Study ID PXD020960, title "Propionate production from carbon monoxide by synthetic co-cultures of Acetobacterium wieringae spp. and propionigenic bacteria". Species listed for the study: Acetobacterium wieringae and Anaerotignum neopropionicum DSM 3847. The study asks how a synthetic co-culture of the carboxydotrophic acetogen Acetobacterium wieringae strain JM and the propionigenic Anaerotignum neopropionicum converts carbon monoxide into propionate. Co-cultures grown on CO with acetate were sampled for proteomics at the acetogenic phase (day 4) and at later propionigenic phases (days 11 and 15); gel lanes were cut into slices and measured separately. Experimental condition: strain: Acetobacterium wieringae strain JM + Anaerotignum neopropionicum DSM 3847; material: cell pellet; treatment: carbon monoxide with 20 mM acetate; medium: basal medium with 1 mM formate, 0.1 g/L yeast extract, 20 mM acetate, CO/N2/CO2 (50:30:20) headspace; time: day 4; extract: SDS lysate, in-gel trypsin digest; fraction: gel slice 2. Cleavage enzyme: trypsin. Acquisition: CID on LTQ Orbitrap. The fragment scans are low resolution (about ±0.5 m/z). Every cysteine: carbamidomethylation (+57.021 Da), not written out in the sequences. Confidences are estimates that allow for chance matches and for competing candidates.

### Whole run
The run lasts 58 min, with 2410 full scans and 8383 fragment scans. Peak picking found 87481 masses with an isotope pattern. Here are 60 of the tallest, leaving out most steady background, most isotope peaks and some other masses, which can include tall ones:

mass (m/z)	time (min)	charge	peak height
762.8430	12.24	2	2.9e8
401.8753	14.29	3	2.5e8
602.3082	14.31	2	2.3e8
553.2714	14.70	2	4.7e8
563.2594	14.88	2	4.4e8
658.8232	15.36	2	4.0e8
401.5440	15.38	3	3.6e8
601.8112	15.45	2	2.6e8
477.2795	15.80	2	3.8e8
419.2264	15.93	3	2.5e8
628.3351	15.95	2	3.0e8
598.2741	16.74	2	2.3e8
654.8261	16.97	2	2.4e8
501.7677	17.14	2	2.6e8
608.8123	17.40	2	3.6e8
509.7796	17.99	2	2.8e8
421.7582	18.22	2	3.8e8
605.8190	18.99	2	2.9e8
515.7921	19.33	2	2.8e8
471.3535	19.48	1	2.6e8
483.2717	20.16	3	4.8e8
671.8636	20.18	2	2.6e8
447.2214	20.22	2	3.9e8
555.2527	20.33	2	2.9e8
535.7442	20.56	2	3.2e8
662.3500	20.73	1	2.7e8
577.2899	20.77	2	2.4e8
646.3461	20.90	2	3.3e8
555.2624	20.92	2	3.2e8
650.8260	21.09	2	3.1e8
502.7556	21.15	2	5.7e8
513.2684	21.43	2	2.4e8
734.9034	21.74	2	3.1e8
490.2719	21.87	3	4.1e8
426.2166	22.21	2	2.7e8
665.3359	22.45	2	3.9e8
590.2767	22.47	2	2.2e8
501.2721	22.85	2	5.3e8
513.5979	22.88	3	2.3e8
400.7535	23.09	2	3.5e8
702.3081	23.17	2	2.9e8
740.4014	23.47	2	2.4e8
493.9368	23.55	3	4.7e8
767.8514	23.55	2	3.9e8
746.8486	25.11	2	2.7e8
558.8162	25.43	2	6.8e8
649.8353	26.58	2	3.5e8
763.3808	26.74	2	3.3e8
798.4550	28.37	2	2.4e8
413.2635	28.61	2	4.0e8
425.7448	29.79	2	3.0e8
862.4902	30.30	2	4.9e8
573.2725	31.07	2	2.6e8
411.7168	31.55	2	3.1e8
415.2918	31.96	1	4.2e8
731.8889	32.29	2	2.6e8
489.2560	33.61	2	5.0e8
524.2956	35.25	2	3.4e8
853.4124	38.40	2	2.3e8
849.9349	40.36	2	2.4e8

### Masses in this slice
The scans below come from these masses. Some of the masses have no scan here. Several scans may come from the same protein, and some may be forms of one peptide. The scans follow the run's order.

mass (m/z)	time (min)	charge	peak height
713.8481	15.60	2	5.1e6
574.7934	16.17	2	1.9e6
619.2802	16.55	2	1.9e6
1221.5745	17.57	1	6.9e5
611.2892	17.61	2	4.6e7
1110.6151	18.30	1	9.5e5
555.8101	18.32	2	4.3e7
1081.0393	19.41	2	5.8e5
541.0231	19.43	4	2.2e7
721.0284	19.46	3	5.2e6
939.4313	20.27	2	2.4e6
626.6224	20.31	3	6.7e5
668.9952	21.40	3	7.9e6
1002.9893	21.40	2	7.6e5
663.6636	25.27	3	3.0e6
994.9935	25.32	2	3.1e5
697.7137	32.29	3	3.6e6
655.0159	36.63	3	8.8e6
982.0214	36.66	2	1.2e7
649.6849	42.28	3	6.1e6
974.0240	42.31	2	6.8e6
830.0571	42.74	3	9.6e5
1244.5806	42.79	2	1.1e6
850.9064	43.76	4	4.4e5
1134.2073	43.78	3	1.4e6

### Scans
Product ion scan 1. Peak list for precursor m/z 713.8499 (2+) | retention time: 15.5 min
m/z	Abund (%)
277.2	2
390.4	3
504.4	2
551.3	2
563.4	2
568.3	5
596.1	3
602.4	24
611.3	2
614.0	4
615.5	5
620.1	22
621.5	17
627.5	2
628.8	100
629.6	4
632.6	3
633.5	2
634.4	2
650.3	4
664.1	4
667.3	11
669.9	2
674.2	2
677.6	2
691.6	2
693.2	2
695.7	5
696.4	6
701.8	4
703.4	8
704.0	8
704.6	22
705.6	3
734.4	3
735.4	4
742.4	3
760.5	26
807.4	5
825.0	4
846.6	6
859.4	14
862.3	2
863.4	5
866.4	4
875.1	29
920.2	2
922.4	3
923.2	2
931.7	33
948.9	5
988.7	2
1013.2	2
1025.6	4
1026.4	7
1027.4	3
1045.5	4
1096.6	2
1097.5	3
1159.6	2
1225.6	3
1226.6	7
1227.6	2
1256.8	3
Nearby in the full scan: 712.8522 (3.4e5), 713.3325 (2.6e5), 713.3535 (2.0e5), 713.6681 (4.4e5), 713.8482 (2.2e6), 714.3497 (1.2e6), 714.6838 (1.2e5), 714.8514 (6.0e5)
Ions assigned: y5 = 602.4; y6 = 703.4; y7 = 760.5; y8 = 859.4; y10 = 1045.5; y12++ = 628.8; b6 = 568.3; b7 = 667.3; b10 = 922.4; y7-H2O = 742.4; y12-H2O++ = 620.1; b6-NH3 = 551.3; b7-NH3 = 650.3; b9-H2O = 807.4; precursor-H2O++ = 704.6
Putative peptide: GLPNGEVGTPDNTR
Probability: 0.99

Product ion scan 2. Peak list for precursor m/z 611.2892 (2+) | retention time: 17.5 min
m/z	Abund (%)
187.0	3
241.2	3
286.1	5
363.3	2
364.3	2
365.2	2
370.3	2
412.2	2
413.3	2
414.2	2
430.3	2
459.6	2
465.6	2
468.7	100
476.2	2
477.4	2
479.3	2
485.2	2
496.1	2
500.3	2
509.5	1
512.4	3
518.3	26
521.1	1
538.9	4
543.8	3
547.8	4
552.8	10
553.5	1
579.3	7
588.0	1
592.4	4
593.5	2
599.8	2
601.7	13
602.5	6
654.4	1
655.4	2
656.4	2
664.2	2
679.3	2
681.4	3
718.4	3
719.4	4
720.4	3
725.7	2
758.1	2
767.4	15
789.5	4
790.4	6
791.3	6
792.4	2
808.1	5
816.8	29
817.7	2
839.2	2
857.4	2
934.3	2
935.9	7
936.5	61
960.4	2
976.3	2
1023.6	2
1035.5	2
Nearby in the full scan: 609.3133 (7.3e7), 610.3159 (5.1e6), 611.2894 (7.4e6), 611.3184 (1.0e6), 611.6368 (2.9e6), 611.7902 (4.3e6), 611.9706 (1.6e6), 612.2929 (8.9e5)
Ions assigned: y5 = 592.4; y8 = 936.5; y8++ = 468.7; y9 = 1035.5; b2 = 187.0; b3 = 286.1; y4-NH3 or y9++ = 518.3
Putative peptide: SVVPCSGLCSR
Probability: 0.99

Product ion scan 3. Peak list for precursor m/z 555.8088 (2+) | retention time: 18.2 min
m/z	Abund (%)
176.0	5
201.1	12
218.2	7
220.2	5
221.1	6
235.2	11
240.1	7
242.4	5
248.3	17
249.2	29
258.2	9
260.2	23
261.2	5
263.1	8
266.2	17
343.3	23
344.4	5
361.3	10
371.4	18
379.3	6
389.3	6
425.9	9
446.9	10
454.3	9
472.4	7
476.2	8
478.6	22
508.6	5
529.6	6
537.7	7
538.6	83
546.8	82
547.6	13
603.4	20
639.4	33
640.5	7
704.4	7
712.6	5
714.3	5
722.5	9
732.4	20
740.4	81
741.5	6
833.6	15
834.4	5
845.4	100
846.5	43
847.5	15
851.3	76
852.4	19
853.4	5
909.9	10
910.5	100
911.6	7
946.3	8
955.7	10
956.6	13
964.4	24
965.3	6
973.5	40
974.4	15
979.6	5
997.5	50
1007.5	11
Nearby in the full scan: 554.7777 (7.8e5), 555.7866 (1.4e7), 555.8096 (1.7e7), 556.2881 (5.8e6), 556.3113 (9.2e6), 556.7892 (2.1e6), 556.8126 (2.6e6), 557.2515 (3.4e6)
Ions assigned: y2 = 260.2; y3 = 389.3; y5 = 603.4; y6 = 732.4; y7 = 845.4; y8 = 973.5; b2 = 266.2; b3 = 379.3; b6 = 722.5; b7 = 851.3; b8 = 964.4; y6-H2O = 714.3; y8-NH3 = 956.6; b2-H2O = 248.3; b2-NH3 = 249.2; b3-H2O = 361.3; b6-H2O = 704.4; b8-H2O = 946.3; precursor-H2O++ = 546.8; y7 M+1 = 846.5; b7 M+1 = 852.4; b8 M+1 = 965.3; y8 M+1 = 974.4
Putative peptide: HQIETIELK
Probability: 0.99

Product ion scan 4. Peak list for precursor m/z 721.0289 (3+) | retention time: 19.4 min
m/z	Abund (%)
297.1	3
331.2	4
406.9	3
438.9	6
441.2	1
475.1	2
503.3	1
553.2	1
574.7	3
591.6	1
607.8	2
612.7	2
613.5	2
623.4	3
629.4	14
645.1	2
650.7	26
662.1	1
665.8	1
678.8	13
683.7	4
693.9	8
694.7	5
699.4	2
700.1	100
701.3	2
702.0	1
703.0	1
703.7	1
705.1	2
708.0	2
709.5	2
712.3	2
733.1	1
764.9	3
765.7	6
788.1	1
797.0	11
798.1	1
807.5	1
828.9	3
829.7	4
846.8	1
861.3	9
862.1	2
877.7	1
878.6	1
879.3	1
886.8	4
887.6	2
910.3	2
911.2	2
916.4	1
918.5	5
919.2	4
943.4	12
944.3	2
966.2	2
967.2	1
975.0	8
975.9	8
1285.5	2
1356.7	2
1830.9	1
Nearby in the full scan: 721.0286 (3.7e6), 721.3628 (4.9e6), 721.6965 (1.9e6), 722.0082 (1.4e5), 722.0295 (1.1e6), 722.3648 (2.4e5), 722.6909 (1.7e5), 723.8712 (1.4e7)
Ions assigned: y2 = 331.2; y4++ = 297.1; y7++ = 438.9; y10+++ = 406.9; y13++ = 797.0; y14++ = 861.3; y14+++ = 574.7; y15++ = 918.5; y15+++ = 612.7; y16++ = 975.0; y16+++ = 650.7; b12 = 1356.7; b12++ = 678.8
Putative peptide: LVLDKNNM(+15.99)VIEAPDM(+15.99)DRR
Probability: 0.99

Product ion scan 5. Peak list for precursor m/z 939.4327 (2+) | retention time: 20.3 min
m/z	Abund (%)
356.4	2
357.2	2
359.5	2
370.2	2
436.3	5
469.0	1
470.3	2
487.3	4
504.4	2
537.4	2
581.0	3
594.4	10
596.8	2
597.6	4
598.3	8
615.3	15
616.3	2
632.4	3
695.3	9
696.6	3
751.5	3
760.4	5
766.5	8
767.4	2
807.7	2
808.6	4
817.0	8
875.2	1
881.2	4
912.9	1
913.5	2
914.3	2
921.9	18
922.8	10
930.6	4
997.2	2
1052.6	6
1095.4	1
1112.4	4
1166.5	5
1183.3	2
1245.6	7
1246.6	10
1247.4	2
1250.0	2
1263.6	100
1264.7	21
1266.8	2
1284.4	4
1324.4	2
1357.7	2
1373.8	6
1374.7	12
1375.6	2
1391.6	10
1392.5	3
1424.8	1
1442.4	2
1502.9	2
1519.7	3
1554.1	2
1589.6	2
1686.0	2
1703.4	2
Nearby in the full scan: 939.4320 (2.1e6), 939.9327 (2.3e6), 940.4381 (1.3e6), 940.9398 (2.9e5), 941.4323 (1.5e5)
Ions assigned: y3 = 436.3; y5 = 594.4; y7 = 766.5; y10 = 1052.6; y12 = 1263.6; y12++ = 632.4; y13 = 1391.6; y14 = 1519.7; y14++ = 760.4; y15++ = 817.0; b4 = 487.3; b5 = 615.3; b10 = 1112.4; b12 = 1284.4; y12-H2O = 1245.6; y12-NH3 = 1246.6; y13-H2O = 1373.8; y13-NH3 = 1374.7; y14-H2O++ = 751.5; b4-NH3 = 470.3; b5-NH3 = 598.3; y6 or b6-NH3 = 695.3; precursor-H2O++ = 930.6; b5 M+1 = 616.3; y7 M+1 = 767.4; y12-NH3 M+1 = 1247.4; y12 M+1 = 1264.7; y13-NH3 M+1 = 1375.6; y13 M+1 = 1392.5
Putative peptide: MNLQQPNGNDATGTFNR
Probability: 0.99

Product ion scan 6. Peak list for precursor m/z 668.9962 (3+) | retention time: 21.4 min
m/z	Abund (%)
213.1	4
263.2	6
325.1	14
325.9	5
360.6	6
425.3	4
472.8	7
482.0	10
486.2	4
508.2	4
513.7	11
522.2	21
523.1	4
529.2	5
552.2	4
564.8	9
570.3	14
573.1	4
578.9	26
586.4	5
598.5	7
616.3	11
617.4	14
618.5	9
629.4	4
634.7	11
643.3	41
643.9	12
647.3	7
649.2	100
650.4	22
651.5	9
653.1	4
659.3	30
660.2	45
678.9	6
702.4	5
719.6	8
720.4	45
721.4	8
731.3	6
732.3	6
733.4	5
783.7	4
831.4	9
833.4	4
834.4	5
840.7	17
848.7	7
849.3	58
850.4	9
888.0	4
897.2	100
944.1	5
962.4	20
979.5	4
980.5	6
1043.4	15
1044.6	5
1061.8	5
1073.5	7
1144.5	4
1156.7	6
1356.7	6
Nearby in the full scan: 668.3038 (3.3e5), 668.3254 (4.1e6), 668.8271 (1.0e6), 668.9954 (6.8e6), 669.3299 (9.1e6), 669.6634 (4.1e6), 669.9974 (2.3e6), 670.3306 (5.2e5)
Compared with scan 4, this peptide measures about 156.10 Da lighter. Recurring here: scan 4's b12 and b12++. Moved by the same mass, divided by the ion's charge: that scan's y7++ to 360.6 (y6++ here), y15++ to 840.7 (y14++ here), y16++ to 897.2 (y15++ here).
Ions assigned: y4 = 552.2; y5 = 649.2; y5++ = 325.1; y6 = 720.4; y6++ = 360.6; y7 = 849.3; y7++ = 425.3; y8 = 962.4; y8++ = 482.0; y14++ = 840.7; y15++ = 897.2; b2 = 213.1; b10 = 1156.7; b10++ = 578.9; b11++ = 643.3; b12 = 1356.7; b12++ = 678.9; y15-H2O++ = 888.0; b9-H2O++ or b9-NH3++ = 513.7; b10-NH3++ or b10-H2O++ = 570.3; b11-H2O++ or b11-NH3++ = 634.7; y14-H2O++ or y7-H2O = 831.4; b9 or y9-H2O = 1043.4; y5 M+1 = 650.4; y6 M+1 = 721.4; y7 M+1 = 850.4
Putative peptide: LVLDKNNM(+15.99)VIEAPDM(+15.99)DR
Probability: 0.99

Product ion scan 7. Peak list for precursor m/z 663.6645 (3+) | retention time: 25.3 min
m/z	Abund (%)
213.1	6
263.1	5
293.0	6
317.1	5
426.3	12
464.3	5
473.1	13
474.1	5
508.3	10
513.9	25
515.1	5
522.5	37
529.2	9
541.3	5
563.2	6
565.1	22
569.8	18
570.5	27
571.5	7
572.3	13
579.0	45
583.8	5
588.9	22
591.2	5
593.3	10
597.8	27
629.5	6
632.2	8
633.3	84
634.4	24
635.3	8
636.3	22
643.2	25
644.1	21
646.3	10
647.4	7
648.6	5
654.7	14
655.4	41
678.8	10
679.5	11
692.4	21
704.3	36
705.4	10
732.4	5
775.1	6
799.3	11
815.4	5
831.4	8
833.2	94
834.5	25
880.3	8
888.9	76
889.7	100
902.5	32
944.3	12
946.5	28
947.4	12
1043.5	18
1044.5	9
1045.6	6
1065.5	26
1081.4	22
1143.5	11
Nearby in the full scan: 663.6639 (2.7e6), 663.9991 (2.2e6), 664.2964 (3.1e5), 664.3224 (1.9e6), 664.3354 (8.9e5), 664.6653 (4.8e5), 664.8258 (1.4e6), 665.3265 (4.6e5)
Relative to scan 6, this peptide measures about 16.00 Da lighter. The peaks in common include that scan's b2, b10++, b11++ and b12++. Shifted by that mass, divided by the ion's charge: that scan's y5 to 633.3, y5++ to 317.1, y6 to 704.3, y7 to 833.2, y8 to 946.5.
Ions assigned: y5 = 633.3; y5++ = 317.1; y6 = 704.3; y7 = 833.2; y8 = 946.5; y13++ = 775.1; y15++ = 888.9; y15+++ = 593.3; b2 = 213.1; b8++ = 473.1; b9 = 1043.5; b9++ = 522.5; b10++ = 579.0; b11++ = 643.2; b12++ = 678.8; y7-H2O = 815.4; b10-H2O++ = 569.8; a5 = 541.3; a6 = 655.4; y5 M+1 = 634.4; y6 M+1 = 705.4; y8 M+1 = 947.4; b9 M+1 = 1044.5
Putative peptide: LVLDKNNM(+15.99)VIEAPDMDR
Probability: 0.99

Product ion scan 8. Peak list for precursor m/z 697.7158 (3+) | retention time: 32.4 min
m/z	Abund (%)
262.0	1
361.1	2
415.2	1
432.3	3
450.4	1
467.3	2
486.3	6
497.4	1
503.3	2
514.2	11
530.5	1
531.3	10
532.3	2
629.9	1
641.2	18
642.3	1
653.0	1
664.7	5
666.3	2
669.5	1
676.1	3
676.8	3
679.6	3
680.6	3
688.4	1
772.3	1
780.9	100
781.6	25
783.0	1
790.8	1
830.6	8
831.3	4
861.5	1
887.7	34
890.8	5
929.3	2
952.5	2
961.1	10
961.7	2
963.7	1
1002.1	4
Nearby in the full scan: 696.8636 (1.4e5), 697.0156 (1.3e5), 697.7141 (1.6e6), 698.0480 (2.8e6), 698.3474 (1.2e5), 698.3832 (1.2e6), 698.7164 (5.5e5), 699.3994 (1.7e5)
Ions assigned: y13++ = 676.1; y15++ = 780.9; y16++ = 830.6; y17++ = 887.7; y18++ = 961.1; y18+++ = 641.2; y19+++ = 664.7; b4 = 432.3; b5 = 531.3; a5 = 503.3; b5-NH3 or y10-H2O++ = 514.2; b5 M+1 = 532.3
Putative peptide: VAM(+15.99)NVPIFTGALGSTEIARK
Probability: 0.90

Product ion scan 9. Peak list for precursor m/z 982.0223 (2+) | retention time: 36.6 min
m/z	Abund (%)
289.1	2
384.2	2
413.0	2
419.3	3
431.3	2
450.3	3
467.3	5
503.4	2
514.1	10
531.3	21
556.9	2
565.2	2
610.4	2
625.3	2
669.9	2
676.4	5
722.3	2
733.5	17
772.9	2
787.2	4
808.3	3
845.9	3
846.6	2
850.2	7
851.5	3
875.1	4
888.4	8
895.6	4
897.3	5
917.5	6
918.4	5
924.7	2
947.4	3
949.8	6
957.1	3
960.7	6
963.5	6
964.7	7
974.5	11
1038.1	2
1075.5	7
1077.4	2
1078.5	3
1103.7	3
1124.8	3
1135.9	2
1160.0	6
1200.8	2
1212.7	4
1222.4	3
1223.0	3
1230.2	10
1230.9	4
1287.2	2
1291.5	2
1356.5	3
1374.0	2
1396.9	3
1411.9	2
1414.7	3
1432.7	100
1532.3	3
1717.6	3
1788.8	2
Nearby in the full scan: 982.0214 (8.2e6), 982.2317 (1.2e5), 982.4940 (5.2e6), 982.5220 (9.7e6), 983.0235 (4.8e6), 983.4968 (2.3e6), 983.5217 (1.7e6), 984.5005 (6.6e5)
Ions assigned: y6 = 676.4; y7 = 733.5; y8 = 846.6; y9 = 917.5; y10 = 974.5; y11 = 1075.5; y14 = 1432.7; b5 = 531.3; b8 = 888.4; b18 = 1788.8; y14-H2O = 1414.7; b5-NH3 = 514.1; b6-H2O = 610.4; b12-H2O = 1212.7
Putative peptide: VAM(+15.99)NVPIFTGALGSTEIAR
Probability: 0.99

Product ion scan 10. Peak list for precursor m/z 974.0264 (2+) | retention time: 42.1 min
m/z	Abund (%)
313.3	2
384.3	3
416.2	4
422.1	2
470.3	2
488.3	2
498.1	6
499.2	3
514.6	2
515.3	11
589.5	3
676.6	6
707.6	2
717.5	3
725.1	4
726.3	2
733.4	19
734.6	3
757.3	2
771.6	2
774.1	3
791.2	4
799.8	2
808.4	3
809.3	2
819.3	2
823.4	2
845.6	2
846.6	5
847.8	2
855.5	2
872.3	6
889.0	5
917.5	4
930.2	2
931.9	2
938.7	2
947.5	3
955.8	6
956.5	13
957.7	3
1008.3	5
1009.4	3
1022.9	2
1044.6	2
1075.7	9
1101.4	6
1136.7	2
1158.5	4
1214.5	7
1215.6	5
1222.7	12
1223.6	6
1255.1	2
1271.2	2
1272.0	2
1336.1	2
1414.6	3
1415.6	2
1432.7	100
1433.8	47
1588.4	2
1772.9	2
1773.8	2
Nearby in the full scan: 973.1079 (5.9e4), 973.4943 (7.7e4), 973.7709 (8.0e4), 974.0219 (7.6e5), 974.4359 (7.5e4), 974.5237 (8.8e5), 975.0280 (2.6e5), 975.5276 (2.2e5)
Compared with scan 9, the neutral mass is about 15.99 Da lighter. Recurring here: scan 9's y6, y7, y8, y9, y11 and y14. Shifted by that mass: scan 9's b5 to 515.3, b18 to 1772.9.
Ions assigned: y4 = 488.3; y5 = 589.5; y6 = 676.6; y7 = 733.4; y8 = 846.6; y9 = 917.5; y11 = 1075.7; y12 = 1222.7; y14 = 1432.7; y17++ = 889.0; b4 = 416.2; b5 = 515.3; b12 = 1214.5; b18 = 1772.9; y4-H2O = 470.3; b5-NH3 = 498.1; b8-NH3 = 855.5; b9-NH3 or y10-H2O = 956.5; y7 M+1 = 734.6; b12 M+1 = 1215.6; y12 M+1 = 1223.6; y14 M+1 = 1433.8; b18 M+1 = 1773.8
Putative peptide: VAMNVPIFTGALGSTEIAR
Probability: 0.99

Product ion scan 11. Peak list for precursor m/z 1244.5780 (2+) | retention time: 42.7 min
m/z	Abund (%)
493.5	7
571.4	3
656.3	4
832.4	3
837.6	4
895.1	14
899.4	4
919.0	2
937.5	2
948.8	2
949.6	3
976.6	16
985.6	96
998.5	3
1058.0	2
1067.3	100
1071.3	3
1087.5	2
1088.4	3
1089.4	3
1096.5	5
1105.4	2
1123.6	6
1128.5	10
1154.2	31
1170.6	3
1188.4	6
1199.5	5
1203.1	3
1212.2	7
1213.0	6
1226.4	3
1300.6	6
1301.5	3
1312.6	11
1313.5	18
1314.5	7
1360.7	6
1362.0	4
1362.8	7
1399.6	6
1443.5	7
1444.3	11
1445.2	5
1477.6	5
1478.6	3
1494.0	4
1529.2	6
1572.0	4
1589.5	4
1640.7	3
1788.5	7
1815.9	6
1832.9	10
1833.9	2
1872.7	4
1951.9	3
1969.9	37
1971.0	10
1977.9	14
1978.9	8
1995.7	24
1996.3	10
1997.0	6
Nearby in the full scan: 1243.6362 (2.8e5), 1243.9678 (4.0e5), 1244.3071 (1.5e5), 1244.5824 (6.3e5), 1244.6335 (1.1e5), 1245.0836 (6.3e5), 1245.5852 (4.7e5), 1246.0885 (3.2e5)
Ions assigned: y5 = 656.3; y10 = 1128.5; y11 = 1199.5; y12 = 1300.6; y19 = 1969.9; y19++ = 985.6; y20++ = 1067.3; y21++ = 1123.6; b13 = 1360.7; b18 = 1832.9; b22++ = 1154.2; y19-H2O = 1951.9; y19-H2O++ = 976.6; b11-H2O = 1170.6; b19-H2O = 1977.9; y12 M+1 = 1301.5; b18 M+1 = 1833.9; y19 M+1 = 1971.0
Putative peptide: ELIYPGPFGDVTAGGDKDYPVDY
Probability: 0.99

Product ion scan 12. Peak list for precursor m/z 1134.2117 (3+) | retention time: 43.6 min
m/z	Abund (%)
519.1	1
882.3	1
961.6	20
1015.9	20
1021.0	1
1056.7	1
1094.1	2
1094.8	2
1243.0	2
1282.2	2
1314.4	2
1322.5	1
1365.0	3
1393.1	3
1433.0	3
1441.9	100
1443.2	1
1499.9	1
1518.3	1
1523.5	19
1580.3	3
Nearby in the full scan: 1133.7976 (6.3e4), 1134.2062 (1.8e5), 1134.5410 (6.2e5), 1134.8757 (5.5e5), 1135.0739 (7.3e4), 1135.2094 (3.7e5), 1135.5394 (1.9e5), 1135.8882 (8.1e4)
Ions assigned: y25++ = 1365.0; y26++ = 1393.1; y27++ = 1441.9; y27+++ = 961.6; y28++ = 1523.5; y28+++ = 1015.9
Putative peptide: ELIYPGPFGDVTAGGDKDYPVDYSHLNIQGY
Probability: 0.90

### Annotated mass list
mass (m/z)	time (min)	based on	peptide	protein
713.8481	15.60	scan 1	GLPNGEVGTPDNTR	FMN-binding glutamate synthase family protein (A0A5D0WJH8)
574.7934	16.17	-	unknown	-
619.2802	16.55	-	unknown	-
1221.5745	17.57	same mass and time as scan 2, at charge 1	SVVPCSGLCSR	FMN-binding glutamate synthase family protein (A0A5D0WJH8)
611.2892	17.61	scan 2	SVVPCSGLCSR	FMN-binding glutamate synthase family protein (A0A5D0WJH8)
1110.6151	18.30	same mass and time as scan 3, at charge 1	HQIETIELK	FMN-binding glutamate synthase family protein (A0A5D0WJH8)
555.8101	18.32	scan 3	HQIETIELK	FMN-binding glutamate synthase family protein (A0A5D0WJH8)
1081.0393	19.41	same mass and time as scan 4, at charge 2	LVLDKNNM(+15.99)VIEAPDM(+15.99)DRR	FMN-binding glutamate synthase family protein (A0A5D0WJH8)
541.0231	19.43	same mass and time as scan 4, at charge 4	LVLDKNNM(+15.99)VIEAPDM(+15.99)DRR	FMN-binding glutamate synthase family protein (A0A5D0WJH8)
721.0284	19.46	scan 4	LVLDKNNM(+15.99)VIEAPDM(+15.99)DRR	FMN-binding glutamate synthase family protein (A0A5D0WJH8)
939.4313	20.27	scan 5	MNLQQPNGNDATGTFNR	FMN-binding glutamate synthase family protein (A0A5D0WJH8)
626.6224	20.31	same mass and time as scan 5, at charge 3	MNLQQPNGNDATGTFNR	FMN-binding glutamate synthase family protein (A0A5D0WJH8)
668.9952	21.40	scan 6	LVLDKNNM(+15.99)VIEAPDM(+15.99)DR	FMN-binding glutamate synthase family protein (A0A5D0WJH8)
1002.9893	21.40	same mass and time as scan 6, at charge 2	LVLDKNNM(+15.99)VIEAPDM(+15.99)DR	FMN-binding glutamate synthase family protein (A0A5D0WJH8)
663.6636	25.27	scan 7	LVLDKNNM(+15.99)VIEAPDMDR	FMN-binding glutamate synthase family protein (A0A5D0WJH8)
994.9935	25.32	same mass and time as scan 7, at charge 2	LVLDKNNM(+15.99)VIEAPDMDR	FMN-binding glutamate synthase family protein (A0A5D0WJH8)
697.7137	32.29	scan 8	VAM(+15.99)NVPIFTGALGSTEIARK	FMN-binding glutamate synthase family protein (A0A5D0WJH8)
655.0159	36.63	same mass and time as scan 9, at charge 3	VAM(+15.99)NVPIFTGALGSTEIAR	FMN-binding glutamate synthase family protein (A0A5D0WJH8)
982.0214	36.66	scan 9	VAM(+15.99)NVPIFTGALGSTEIAR	FMN-binding glutamate synthase family protein (A0A5D0WJH8)
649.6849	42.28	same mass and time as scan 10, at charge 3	VAMNVPIFTGALGSTEIAR	FMN-binding glutamate synthase family protein (A0A5D0WJH8)
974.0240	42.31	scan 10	VAMNVPIFTGALGSTEIAR	FMN-binding glutamate synthase family protein (A0A5D0WJH8)
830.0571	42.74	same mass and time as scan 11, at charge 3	ELIYPGPFGDVTAGGDKDYPVDY	FMN-binding glutamate synthase family protein (A0A5D0WJH8)
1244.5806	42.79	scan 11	ELIYPGPFGDVTAGGDKDYPVDY	FMN-binding glutamate synthase family protein (A0A5D0WJH8)
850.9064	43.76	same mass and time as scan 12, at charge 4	ELIYPGPFGDVTAGGDKDYPVDYSHLNIQGY	FMN-binding glutamate synthase family protein (A0A5D0WJH8)
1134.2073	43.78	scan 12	ELIYPGPFGDVTAGGDKDYPVDYSHLNIQGY	FMN-binding glutamate synthase family protein (A0A5D0WJH8)

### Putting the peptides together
- Scans 1, 2, 3, 4, 5, 6, 7, 8, 9, 10, 11 and 12: 10 peptides of FMN-binding glutamate synthase family protein (FXB42_14360, A0A5D0WJH8). These scans cover residues 1-17, 20-30, 50-80, 86-99, 115-134, 163-180 and 215-223 of its 530 residues.